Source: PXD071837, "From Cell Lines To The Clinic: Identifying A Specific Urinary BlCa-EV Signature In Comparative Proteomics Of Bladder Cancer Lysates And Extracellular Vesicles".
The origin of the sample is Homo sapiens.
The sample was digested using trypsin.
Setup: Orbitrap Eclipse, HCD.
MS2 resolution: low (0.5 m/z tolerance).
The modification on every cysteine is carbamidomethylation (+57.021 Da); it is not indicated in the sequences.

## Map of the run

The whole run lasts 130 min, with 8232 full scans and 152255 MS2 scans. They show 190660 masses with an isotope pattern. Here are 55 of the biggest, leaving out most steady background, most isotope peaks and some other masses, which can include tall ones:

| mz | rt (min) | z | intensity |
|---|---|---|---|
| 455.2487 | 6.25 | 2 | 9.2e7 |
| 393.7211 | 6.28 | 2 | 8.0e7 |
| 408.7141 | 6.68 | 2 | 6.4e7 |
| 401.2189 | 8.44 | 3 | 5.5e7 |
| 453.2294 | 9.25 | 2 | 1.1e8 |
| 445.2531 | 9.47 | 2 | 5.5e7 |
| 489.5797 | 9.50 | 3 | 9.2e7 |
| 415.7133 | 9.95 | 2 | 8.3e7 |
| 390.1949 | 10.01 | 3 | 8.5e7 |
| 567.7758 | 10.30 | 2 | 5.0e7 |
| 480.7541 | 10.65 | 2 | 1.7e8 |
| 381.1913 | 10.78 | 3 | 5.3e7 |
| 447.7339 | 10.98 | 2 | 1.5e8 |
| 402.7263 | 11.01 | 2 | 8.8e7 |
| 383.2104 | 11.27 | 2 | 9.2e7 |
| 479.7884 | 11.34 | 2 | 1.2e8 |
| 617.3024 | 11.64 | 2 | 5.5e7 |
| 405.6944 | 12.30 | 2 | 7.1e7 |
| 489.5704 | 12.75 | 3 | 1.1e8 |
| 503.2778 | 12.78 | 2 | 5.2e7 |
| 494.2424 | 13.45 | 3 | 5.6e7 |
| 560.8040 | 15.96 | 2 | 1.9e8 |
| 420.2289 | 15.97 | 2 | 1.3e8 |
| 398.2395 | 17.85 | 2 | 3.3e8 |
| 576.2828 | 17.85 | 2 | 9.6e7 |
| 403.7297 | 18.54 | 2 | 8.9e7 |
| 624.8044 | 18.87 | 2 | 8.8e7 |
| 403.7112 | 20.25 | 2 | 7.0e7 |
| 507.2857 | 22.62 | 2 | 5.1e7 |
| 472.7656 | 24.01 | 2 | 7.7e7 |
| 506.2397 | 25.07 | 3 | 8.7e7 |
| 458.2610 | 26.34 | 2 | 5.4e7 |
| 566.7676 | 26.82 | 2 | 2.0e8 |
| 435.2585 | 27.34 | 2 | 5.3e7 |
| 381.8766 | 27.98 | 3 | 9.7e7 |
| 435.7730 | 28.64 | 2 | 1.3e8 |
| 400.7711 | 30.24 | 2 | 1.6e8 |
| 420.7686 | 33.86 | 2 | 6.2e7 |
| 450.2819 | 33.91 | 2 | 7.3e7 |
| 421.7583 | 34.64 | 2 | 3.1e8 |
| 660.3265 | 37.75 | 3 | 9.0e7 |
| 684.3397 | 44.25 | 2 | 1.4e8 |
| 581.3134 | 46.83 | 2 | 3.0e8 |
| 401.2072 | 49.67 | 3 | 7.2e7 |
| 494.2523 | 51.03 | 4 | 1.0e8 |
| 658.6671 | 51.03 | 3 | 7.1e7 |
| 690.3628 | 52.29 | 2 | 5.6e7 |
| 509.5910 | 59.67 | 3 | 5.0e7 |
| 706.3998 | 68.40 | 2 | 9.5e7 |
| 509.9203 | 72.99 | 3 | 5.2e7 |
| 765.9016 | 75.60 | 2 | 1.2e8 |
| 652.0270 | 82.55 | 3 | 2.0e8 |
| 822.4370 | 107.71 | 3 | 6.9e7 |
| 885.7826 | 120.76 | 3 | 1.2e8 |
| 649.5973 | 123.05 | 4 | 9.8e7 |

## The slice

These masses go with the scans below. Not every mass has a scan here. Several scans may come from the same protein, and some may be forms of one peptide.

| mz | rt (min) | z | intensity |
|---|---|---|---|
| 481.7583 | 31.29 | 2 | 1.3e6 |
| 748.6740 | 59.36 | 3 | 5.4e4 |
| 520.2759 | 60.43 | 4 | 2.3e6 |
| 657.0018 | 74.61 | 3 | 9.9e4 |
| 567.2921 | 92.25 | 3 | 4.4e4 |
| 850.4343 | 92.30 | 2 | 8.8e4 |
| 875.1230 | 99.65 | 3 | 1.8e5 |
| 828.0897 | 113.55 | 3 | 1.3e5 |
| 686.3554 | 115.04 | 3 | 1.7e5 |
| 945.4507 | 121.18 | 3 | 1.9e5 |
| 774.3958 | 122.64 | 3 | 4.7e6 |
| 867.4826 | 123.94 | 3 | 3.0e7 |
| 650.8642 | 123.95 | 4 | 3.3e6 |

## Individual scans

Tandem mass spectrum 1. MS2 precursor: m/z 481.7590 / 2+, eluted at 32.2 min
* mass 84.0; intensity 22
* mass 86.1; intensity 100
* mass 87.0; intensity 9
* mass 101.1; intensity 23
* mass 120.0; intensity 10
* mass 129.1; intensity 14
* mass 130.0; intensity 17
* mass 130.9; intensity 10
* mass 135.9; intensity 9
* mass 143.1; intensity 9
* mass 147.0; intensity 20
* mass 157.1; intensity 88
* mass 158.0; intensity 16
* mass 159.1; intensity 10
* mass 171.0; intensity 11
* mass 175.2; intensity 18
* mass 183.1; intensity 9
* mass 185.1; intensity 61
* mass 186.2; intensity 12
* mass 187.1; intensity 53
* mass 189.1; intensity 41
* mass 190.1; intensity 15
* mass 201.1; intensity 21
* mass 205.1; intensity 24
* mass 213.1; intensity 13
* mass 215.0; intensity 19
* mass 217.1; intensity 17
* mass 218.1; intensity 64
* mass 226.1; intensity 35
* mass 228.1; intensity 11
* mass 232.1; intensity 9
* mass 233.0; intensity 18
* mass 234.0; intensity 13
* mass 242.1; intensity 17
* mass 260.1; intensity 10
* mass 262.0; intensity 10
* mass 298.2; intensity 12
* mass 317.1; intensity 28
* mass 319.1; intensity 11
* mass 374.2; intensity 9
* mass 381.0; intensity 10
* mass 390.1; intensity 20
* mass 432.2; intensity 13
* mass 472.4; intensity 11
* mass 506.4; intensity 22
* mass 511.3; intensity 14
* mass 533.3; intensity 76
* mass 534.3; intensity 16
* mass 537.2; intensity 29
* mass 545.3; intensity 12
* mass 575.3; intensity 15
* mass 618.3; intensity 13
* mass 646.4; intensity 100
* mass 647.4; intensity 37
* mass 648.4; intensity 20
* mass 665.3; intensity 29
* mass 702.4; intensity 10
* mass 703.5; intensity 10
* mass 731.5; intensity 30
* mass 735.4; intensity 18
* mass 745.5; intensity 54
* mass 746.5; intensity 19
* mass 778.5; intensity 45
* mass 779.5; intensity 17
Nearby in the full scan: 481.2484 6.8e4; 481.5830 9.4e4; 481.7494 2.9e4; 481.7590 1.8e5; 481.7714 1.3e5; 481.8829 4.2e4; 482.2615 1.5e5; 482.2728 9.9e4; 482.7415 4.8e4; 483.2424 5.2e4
Fragment ions: 175.2 = y1 +R; 232.1 = y2 +G; 319.1 = y3 +S; 432.2 = y4 +I; 533.3 = y5 +T; 646.4 = y6 +I; 745.5 = y7 +V; 218.1 = b2 +GC; 317.1 = b3 +V; 731.5 = b7; 157.1 = y1-H2O; 86.1 = imm(L/I); 534.3 = y5 isotope; 647.4 = y6 isotope; 746.5 = y7 isotope
Interpretation: GCVITISGR (secure)
From: Cytosolic acyl coenzyme A thioester hydrolase (ACOT7, O00154)

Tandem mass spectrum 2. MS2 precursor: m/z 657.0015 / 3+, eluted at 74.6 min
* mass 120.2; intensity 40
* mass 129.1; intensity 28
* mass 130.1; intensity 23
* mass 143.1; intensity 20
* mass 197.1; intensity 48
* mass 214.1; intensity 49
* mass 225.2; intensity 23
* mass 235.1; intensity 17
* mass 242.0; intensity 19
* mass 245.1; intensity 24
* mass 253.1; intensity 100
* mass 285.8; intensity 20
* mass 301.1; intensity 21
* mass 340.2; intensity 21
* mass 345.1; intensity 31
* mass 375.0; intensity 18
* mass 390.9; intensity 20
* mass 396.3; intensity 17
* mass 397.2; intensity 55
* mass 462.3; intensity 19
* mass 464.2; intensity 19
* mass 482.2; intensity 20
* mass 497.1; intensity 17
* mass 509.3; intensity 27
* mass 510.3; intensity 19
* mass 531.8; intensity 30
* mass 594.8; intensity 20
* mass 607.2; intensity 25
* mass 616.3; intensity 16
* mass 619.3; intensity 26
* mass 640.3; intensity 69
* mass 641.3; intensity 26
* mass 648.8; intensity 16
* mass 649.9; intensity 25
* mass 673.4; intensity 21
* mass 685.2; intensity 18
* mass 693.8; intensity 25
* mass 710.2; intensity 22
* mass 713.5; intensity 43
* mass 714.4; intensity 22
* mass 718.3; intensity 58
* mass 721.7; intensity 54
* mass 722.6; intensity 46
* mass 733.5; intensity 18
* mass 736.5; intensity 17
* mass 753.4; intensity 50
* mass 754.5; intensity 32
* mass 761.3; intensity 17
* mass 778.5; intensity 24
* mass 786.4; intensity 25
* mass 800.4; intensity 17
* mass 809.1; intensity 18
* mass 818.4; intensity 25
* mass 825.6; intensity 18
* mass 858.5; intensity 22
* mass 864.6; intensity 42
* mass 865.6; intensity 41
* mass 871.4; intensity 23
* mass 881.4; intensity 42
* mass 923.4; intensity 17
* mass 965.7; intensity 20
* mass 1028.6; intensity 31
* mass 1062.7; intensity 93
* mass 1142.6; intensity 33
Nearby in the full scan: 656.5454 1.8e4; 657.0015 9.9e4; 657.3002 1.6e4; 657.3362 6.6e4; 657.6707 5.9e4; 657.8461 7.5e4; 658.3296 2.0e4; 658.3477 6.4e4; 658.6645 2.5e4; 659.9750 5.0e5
Fragment ions: 640.3 = y5; 753.4 = y6 +L; 881.4 = y7 +Q; 1028.6 = y8 +F; 1142.6 = y9 +N; 649.9 = y11^2 +GV; 693.8 = y12^2 +S; 721.7 = y13^2 +G; 778.5 = y14^2 +I; 864.6 = y16^2 +DG; 242.0 = b2 +QI; 129.1 = y1-H2O; 225.2 = b2-NH3; 340.2 = b3-NH3; 397.2 = b4-NH3; 462.3 = b10-H2O^2; 214.1 = a2; 509.3 = b5-H2O or y4-NH3; 120.2 = imm(F); 641.3 = y5 isotope
Interpretation: QIDGIGSGVNFQLNNQHK (secure)
From: F-box only protein 4 (FBXO4, Q9UKT5)

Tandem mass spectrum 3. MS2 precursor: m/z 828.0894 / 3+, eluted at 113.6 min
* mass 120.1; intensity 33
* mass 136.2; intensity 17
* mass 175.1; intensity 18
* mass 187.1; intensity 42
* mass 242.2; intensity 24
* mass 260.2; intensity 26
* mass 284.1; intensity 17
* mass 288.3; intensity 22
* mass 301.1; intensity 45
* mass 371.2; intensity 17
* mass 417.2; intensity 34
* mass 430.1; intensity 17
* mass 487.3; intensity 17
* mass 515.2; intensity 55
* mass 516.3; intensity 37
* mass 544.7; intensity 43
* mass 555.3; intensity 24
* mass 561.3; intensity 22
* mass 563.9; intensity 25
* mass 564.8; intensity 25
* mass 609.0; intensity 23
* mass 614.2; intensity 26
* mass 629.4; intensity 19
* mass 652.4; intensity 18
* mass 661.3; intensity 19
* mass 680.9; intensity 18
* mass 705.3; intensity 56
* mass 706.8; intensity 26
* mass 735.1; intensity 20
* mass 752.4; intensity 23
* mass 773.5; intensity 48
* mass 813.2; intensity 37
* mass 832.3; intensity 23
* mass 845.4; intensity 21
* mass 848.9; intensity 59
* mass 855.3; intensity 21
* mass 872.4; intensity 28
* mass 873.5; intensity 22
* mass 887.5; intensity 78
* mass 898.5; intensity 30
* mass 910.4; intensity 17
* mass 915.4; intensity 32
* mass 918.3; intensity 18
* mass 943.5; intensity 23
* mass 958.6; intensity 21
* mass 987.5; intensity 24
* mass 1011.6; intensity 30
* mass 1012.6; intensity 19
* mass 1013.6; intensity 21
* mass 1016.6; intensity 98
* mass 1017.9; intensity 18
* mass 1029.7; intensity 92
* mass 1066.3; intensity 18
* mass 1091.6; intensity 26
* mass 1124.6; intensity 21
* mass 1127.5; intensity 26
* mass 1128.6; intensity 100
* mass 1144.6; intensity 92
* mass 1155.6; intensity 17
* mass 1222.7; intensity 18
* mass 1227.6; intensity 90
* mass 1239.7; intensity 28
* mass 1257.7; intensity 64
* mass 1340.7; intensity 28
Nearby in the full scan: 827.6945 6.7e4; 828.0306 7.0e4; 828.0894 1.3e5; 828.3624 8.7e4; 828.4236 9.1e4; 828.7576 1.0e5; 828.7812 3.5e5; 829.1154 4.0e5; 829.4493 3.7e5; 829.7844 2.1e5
Fragment ions: 260.2 = y2 +IK; 898.5 = y7; 1011.6 = y8 +L; 1124.6 = y9 +I; 1239.7 = y10 +N(+0.98); 813.2 = y14^2; 1091.6 = y19^2; 301.1 = b3 +NSV; 561.3 = b5 +ME; 1029.7 = b10; 242.2 = y2-H2O; 752.4 = y6-NH3; 1222.7 = y10-NH3; 1340.7 = b13-H2O
Interpretation: NSVMELIANGTLN(+0.98)ILEEENHIK (favoured) / NSVMELIAN(+0.98)GTLNILEEENHIK (outside chance)
From: Exportin-5 (XPO5, Q9HAV4)

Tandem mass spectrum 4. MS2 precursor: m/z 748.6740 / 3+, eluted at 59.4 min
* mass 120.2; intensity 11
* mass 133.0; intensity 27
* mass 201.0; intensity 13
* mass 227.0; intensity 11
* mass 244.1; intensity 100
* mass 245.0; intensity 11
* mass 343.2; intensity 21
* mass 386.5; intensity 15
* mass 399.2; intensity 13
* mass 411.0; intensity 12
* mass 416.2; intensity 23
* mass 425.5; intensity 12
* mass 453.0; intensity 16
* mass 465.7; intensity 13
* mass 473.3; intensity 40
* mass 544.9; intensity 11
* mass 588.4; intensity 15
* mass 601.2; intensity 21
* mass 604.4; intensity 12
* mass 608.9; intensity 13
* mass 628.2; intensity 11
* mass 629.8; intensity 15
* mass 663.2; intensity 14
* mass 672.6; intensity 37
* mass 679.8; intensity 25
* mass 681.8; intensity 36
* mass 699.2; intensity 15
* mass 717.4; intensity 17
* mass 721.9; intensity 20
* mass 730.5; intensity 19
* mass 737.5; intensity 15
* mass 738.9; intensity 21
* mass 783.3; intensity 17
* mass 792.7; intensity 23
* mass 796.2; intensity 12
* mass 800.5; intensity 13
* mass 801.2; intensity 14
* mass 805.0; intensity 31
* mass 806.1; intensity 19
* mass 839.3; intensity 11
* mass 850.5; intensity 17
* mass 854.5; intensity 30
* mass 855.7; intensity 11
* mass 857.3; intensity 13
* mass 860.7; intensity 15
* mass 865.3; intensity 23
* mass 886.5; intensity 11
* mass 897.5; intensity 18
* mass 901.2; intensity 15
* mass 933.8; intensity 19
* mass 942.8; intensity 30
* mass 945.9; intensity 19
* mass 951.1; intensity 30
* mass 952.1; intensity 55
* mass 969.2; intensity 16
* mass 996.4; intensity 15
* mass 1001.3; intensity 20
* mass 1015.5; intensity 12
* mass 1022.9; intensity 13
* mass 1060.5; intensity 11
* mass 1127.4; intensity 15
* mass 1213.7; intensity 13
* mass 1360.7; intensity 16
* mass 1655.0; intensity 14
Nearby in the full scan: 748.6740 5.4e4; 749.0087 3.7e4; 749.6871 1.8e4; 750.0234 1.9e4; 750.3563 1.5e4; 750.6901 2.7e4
Fragment ions: 473.3 = y5; 588.4 = y6 +D; 717.4 = y7 +E; 854.5 = y8 +H; 679.8 = y12^2; 801.2 = y14^2 +EI; 865.3 = y15^2 +Q(+0.98); 901.2 = y16^2 +A; 601.2 = y16^3; 1001.3 = y18^2 +VT; 244.1 = b2 +DQ; 343.2 = b3 +V; 227.0 = b2-NH3; 1015.5 = b9-H2O; 629.8 = b11-H2O^2; 416.2 = y4 or a4; 886.5 = b8 or b15^2; 120.2 = imm(F); 855.7 = y8 isotope
Interpretation: DQVTAQ(+0.98)EIFQDNHEDGPTAK (uncertain) / DQVTAQEIFQDN(+0.98)HEDGPTAK (uncertain)
From: X-ray repair cross-complementing protein 5 (XRCC5, P13010)

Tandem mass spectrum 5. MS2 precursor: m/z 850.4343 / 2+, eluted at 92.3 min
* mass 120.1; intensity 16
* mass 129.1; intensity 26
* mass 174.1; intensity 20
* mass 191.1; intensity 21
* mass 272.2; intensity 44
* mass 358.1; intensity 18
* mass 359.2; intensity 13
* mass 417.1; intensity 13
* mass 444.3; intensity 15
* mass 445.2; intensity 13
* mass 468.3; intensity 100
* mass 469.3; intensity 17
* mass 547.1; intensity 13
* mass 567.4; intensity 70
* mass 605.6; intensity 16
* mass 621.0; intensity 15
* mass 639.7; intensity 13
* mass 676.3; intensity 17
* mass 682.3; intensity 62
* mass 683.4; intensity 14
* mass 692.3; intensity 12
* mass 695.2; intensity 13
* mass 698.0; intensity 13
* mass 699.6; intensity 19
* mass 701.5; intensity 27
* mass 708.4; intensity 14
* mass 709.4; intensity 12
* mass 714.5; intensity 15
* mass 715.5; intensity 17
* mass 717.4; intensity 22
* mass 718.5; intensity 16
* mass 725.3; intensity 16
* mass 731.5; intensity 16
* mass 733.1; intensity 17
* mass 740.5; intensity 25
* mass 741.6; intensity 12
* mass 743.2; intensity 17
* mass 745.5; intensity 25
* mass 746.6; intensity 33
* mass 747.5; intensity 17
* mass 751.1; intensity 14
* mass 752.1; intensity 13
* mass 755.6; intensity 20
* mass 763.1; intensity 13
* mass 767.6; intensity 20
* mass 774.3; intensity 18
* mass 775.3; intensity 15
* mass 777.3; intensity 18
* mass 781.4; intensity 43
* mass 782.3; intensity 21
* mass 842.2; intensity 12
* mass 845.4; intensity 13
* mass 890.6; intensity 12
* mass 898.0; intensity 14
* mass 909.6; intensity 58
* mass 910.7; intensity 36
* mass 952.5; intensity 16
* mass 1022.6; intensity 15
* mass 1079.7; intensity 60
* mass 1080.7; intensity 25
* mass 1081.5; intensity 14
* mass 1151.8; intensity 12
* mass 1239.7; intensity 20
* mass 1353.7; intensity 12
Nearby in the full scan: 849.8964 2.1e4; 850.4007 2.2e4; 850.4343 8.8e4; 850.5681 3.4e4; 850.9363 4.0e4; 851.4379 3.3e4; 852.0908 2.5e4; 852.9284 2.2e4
Fragment ions: 272.2 = y2 +PR; 468.3 = y4 +PV; 567.4 = y5 +V; 682.3 = y6 +D; 781.4 = y7 +V; 909.6 = y8 +Q; 1022.6 = y9 +L; 1079.7 = y10 +G; 1239.7 = y11 +C; 1353.7 = y12 +N; 774.3 = b8-NH3; 191.1 = a2; 120.1 = imm(F); 469.3 = y4 isotope; 683.4 = y6 isotope; 782.3 = y7 isotope; 910.7 = y8 isotope; 1080.7 = y10 isotope
Interpretation: AFAGNCGLQVDVPVPR (secure)
From: Phosphoribosylformylglycinamidine synthase (PFAS, O15067)

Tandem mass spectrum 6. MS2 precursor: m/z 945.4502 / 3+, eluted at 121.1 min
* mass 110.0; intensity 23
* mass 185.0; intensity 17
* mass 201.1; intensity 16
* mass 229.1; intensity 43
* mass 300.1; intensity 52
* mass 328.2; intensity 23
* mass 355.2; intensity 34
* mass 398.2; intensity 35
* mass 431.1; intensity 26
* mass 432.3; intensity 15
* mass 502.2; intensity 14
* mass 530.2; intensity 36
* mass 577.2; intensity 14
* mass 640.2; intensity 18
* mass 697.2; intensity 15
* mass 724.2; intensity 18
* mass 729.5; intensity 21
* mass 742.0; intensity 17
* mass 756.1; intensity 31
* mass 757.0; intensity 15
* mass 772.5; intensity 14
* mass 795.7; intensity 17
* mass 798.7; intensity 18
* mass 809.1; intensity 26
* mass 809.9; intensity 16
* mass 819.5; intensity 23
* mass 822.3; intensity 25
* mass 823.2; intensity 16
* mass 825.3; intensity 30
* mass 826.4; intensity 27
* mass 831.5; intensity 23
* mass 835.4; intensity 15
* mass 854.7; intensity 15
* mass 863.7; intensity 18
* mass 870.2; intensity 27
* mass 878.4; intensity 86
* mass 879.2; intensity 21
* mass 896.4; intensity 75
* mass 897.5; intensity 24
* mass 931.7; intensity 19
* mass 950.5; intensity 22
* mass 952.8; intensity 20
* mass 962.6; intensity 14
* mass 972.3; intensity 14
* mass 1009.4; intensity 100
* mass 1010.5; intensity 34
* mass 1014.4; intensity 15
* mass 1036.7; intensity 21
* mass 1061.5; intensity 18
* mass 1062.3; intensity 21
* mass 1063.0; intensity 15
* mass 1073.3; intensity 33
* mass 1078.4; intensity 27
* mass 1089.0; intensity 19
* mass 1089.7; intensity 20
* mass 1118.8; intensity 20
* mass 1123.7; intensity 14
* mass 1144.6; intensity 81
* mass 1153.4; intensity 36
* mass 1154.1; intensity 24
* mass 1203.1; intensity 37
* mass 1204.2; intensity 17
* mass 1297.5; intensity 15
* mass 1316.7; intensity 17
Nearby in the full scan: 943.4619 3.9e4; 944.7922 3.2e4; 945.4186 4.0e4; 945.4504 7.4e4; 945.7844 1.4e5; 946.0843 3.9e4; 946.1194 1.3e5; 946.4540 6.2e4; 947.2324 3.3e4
Fragment ions: 398.2 = y3 +HLE; 640.2 = y5 +EL; 697.2 = y6 +G; 825.3 = y8 +GA; 896.4 = y9 +A; 1009.4 = y10 +I; 831.5 = y16^2; 952.8 = y18^2 +IE; 1153.4 = y21^2 +QCI; 1203.1 = y22^2 +V; 1316.7 = y24^2 +PM; 300.1 = b3 +SDP; 431.1 = b4 +M; 530.2 = b5 +V; 724.2 = b13^2; 185.0 = b2-H2O; 502.2 = a5; 878.4 = y24^3 or y9-H2O; 1089.0 = y20^2 or b21-H2O^2; 110.0 = imm(H); 897.5 = y9 isotope; 1010.5 = y10 isotope
Interpretation: SDPMVQCIIEESGEHIIAGAGELHLE (secure)
From: Elongation factor 2 (EEF2, P13639)

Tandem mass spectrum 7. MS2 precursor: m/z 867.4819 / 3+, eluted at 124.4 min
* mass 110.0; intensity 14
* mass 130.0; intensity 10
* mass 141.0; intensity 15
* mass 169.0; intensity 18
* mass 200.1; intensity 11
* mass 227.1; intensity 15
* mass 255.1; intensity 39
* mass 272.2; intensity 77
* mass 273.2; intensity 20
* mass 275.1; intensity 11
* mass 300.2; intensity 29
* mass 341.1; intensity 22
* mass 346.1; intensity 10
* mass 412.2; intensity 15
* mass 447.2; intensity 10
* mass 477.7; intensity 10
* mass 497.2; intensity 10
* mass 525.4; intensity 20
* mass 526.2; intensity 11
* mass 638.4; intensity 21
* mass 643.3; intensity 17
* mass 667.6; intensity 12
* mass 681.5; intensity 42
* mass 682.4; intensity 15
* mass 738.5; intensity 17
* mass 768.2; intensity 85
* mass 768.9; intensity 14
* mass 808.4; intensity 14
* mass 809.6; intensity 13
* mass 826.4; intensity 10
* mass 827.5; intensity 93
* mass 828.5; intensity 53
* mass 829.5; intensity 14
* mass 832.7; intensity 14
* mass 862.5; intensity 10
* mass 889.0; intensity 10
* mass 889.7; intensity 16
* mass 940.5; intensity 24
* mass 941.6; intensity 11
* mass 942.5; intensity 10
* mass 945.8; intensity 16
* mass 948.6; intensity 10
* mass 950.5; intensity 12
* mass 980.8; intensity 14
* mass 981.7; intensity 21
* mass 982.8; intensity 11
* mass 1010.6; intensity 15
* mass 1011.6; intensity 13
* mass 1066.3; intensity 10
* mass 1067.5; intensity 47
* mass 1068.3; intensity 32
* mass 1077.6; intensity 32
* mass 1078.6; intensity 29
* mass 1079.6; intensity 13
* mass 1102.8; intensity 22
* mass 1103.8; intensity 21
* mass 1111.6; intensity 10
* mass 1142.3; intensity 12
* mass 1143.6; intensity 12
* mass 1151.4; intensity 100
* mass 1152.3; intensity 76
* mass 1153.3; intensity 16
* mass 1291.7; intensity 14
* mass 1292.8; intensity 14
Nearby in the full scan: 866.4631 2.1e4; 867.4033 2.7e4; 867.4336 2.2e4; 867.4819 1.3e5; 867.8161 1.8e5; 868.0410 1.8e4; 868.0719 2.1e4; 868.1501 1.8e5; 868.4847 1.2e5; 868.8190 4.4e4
Fragment ions: 275.1 = y2 +QK; 346.1 = y3 +A; 447.2 = y4 +T; 643.3 = y6 +PV; 827.5 = y8 +PS; 940.5 = y9 +L; 1077.6 = y10 +H; 1291.7 = y12 +TI; 832.7 = y15^2 +QMI; 889.0 = y16^2 +L; 945.8 = y17^2 +L; 1067.5 = y20^2 +GDA; 1102.8 = y21^2 +A; 1151.4 = y22^2 +P; 300.2 = b2 +WL; 525.4 = b5 +PAG; 272.2 = a2; 768.2 = y14^2 or y22^3; 110.0 = imm(H); 828.5 = y8 isotope; 941.6 = y9 isotope; 1292.8 = y12 isotope
Interpretation: WLPAGDALLQMITIHLPSPVTAQK (secure)
From: Elongation factor 2 (EEF2, P13639)

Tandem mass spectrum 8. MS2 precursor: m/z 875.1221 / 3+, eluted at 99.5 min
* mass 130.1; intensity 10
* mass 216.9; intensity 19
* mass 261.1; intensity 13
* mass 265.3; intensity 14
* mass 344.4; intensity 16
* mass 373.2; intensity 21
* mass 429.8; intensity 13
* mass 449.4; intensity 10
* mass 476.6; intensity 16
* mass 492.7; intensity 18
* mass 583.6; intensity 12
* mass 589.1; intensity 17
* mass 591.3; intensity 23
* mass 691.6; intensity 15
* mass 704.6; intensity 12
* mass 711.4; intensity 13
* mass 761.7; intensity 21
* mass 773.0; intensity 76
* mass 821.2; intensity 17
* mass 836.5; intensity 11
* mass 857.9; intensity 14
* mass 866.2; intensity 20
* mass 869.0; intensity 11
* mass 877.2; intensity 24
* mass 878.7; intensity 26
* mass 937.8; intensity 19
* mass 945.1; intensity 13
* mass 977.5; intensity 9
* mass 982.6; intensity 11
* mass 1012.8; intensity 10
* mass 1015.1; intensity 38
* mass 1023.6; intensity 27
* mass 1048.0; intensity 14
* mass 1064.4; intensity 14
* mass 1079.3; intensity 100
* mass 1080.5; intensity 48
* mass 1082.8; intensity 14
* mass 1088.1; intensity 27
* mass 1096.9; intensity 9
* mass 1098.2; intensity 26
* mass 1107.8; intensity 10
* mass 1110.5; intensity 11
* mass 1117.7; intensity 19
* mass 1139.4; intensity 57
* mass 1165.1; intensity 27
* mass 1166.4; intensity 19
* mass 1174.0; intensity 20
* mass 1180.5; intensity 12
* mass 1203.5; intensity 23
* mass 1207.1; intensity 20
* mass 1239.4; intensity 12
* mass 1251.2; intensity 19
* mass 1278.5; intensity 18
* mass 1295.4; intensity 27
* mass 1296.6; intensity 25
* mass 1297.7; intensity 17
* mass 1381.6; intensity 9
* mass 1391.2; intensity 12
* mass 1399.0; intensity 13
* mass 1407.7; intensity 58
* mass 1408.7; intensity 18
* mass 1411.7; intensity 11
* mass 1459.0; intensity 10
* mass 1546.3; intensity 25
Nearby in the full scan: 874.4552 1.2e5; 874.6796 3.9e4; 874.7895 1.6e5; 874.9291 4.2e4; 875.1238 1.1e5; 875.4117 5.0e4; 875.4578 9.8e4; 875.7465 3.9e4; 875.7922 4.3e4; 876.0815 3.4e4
Fragment ions: 261.1 = y2 +NK; 982.6 = y9; 1079.3 = y10 +P; 761.7 = y21^3; 1278.5 = b12; 1407.7 = b13 +E; 704.6 = b13^2; 773.0 = b14^2 +H; 821.2 = b15^2 +P; 1088.1 = b20^2; 1239.4 = b23^2 +TSN; 869.0 = precursor-H2O^3; 1408.7 = b13 isotope
Interpretation: NPETRPSAAQLLEHPFVSSITSNK (probable)
From: Serine/threonine-protein kinase 10 (STK10, O94804)

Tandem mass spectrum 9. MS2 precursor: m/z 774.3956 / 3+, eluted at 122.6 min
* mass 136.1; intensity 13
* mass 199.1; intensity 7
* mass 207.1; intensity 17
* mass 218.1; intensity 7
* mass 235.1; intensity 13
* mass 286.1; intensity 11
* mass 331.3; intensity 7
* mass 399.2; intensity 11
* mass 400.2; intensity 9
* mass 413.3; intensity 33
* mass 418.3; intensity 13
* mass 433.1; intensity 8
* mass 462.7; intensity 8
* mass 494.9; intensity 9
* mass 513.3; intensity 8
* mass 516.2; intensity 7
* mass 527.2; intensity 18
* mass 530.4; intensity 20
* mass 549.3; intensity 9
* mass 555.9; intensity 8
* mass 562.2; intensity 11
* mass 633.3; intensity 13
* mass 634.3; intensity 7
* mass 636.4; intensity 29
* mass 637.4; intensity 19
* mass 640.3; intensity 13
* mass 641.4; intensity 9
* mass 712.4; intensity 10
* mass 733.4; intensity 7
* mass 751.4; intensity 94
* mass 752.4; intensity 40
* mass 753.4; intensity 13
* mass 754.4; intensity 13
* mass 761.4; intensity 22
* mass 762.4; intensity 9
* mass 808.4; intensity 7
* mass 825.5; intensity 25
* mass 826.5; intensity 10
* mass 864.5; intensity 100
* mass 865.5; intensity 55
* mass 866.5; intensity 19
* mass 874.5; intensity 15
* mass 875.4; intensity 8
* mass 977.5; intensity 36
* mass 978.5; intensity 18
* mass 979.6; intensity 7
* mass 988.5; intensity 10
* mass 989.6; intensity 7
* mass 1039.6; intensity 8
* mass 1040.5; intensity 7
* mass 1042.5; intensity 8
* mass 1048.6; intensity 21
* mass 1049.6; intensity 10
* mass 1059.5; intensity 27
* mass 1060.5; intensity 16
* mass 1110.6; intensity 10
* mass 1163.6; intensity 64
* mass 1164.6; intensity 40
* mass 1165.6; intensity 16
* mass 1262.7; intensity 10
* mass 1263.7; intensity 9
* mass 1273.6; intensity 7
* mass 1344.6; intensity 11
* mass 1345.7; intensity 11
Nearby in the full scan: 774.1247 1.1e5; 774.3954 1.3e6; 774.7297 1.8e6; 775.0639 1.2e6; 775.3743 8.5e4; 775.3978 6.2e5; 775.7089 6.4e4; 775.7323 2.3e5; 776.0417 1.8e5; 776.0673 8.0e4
Fragment ions: 218.1 = y2 +AK; 331.3 = y3 +L; 418.3 = y4 +S; 549.3 = y5 +M; 636.4 = y6 +S; 751.4 = y7 +D; 864.5 = y8 +I; 977.5 = y9 +L; 1048.6 = y10 +A; 1163.6 = y11 +D; 1262.7 = y12 +V; 235.1 = b2 +YA; 562.2 = b5 +PTE; 633.3 = b6 +A; 761.4 = b7 +Q; 874.5 = b8 +L; 988.5 = b9 +N; 494.9 = b9^2; 1059.5 = b10 +A; 530.4 = b10^2; 1273.6 = b12 +VD; 1344.6 = b13 +A; 1042.5 = b10-NH3; 207.1 = a2; 136.1 = imm(Y); 634.3 = b6 isotope; 752.4 = y7 isotope; 762.4 = b7 isotope; 865.5 = y8 isotope; 875.4 = b8 isotope; 978.5 = y9 isotope; 989.6 = b9 isotope; 1049.6 = y10 isotope; 1060.5 = b10 isotope; 1164.6 = y11 isotope; 1263.7 = y12 isotope; 1345.7 = b13 isotope
Interpretation: YAPTEAQLNAVDALIDSMSLAK (secure)
From: X-ray repair cross-complementing protein 5 (XRCC5, P13010)

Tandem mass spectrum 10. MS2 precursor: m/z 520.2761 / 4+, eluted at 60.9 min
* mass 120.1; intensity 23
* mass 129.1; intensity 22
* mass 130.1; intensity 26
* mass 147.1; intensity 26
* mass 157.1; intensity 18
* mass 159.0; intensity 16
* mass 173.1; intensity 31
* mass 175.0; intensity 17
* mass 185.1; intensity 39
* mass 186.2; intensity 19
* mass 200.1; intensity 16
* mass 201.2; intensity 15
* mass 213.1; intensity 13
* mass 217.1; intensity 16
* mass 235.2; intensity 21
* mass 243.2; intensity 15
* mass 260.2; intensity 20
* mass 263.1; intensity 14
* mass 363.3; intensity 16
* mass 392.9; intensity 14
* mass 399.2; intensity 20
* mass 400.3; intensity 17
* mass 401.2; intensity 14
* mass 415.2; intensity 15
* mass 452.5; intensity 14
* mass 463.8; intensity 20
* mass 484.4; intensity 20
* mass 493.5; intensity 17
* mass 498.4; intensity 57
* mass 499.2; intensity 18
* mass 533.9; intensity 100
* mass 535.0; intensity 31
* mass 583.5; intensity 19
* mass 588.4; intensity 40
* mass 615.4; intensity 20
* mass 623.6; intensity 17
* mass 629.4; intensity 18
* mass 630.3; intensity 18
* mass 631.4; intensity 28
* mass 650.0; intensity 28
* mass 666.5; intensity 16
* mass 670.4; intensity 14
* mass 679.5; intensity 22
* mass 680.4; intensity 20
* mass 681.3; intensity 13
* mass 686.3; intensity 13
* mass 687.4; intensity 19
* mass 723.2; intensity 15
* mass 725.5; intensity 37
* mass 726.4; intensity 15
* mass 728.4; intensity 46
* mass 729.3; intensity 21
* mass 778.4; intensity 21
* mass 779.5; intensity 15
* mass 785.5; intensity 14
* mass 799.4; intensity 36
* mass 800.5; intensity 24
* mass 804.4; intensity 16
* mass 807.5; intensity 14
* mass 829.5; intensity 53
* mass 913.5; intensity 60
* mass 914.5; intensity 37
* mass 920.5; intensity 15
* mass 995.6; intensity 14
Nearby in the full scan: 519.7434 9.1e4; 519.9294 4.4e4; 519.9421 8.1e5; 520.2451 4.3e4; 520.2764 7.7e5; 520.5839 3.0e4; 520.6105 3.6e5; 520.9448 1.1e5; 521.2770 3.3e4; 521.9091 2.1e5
Fragment ions: 147.1 = y1 +K; 260.2 = y2 +L; 588.4 = y6; 725.5 = y7 +H; 363.3 = y7^2; 995.6 = y10 +GNV; 533.9 = y11^2 +A; 583.5 = y12^2 +V; 728.4 = b6; 799.4 = b7 +A; 913.5 = b8 +N; 130.1 = y1-NH3; 243.2 = y2-NH3; 807.5 = y8-NH3; 920.5 = y9-H2O; 217.1 = a2; 498.4 = y10^2 or b4; 726.4 = y7 isotope; 729.3 = b6 isotope; 914.5 = b8 isotope
Interpretation: IMRPDDANVAGNVHGGTILK (secure)
From: Cytosolic acyl coenzyme A thioester hydrolase (ACOT7, O00154)

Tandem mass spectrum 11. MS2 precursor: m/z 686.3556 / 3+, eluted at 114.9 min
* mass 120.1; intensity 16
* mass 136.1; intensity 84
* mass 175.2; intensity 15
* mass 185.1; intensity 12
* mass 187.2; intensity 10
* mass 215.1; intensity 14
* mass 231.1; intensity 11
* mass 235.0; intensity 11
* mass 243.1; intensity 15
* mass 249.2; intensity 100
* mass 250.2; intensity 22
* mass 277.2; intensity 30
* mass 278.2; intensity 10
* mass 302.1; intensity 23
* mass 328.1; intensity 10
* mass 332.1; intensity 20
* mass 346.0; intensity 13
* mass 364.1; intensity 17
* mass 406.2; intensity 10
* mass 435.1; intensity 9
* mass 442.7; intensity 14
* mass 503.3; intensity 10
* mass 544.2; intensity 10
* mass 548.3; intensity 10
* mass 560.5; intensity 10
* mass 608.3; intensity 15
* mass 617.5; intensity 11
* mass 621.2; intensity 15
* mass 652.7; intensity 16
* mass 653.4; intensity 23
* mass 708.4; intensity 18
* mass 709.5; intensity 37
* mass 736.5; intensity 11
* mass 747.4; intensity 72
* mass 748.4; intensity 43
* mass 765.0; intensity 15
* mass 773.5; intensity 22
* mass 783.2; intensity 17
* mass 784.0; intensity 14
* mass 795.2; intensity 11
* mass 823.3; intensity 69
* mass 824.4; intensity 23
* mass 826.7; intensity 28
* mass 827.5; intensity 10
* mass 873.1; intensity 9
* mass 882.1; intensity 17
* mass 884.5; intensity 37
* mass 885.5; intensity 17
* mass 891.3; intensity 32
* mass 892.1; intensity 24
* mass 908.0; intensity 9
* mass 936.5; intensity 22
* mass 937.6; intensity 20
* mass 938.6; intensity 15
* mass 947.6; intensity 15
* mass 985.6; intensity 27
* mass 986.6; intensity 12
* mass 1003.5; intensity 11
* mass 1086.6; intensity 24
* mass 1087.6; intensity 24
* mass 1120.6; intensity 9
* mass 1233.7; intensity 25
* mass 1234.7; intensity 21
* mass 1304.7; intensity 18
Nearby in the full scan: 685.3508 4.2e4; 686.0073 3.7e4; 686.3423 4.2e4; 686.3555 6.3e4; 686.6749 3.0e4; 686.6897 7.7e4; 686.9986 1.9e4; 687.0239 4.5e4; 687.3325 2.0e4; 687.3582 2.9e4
Fragment ions: 175.2 = y1 +R; 435.1 = y3 +FL; 747.4 = y6 +PSQ; 884.5 = y7 +H; 442.7 = y7^2; 985.6 = y8 +T; 1086.6 = y9 +T; 1233.7 = y10 +F; 617.5 = y10^2; 1304.7 = y11 +A; 652.7 = y11^2; 709.5 = y12^2 +L; 783.2 = y13^2 +F; 826.7 = y14^2 +S; 891.3 = y15^2 +E; 947.6 = y16^2 +L; 277.2 = b2 +YL; 406.2 = b3 +E; 882.1 = y15-H2O^2; 249.2 = a2; 120.1 = imm(F); 136.1 = imm(Y); 748.4 = y6 isotope; 986.6 = y8 isotope; 1234.7 = y10 isotope
Interpretation: YLESFLAFTTHPSQFLR (secure)
From: Exportin-5 (XPO5, Q9HAV4)

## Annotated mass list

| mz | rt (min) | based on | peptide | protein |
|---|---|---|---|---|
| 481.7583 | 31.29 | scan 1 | GCVITISGR | ACOT7 |
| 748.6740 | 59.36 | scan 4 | DQVTAQ(+0.98)EIFQDNHEDGPTAK (site uncertain) | XRCC5 |
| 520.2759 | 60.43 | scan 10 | IMRPDDANVAGNVHGGTILK | ACOT7 |
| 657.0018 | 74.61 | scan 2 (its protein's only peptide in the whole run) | QIDGIGSGVNFQLNNQHK | FBXO4 (rests on one peptide) |
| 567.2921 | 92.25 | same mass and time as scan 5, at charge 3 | AFAGNCGLQVDVPVPR | PFAS |
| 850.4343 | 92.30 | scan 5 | AFAGNCGLQVDVPVPR | PFAS |
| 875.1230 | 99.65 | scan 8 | NPETRPSAAQLLEHPFVSSITSNK | STK10 |
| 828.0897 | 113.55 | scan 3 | NSVMELIANGTLN(+0.98)ILEEENHIK (site uncertain) | XPO5 |
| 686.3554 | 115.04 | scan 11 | YLESFLAFTTHPSQFLR | XPO5 |
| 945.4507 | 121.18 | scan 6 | SDPMVQCIIEESGEHIIAGAGELHLE | EEF2 |
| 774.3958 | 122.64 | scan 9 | YAPTEAQLNAVDALIDSMSLAK | XRCC5 |
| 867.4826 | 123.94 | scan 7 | WLPAGDALLQMITIHLPSPVTAQK | EEF2 |
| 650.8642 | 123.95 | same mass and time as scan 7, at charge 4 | WLPAGDALLQMITIHLPSPVTAQK | EEF2 |

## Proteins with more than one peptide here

- Scans 1 and 10: 2 peptides of Cytosolic acyl coenzyme A thioester hydrolase (ACOT7, O00154). These scans cover residues 59-78 and 287-295 of its 380 residues.
- Scans 3 and 11: 2 peptides of Exportin-5 (XPO5, Q9HAV4). These scans cover residues 92-113 and 352-368 of its 1204 residues.
- Scans 4 and 9: 2 peptides of X-ray repair cross-complementing protein 5 (XRCC5, P13010). These scans cover residues 444-465 and 546-565 of its 732 residues.
- Scans 6 and 7: 2 peptides of Elongation factor 2 (EEF2, P13639). These scans cover residues 343-366 and 530-555 of its 858 residues.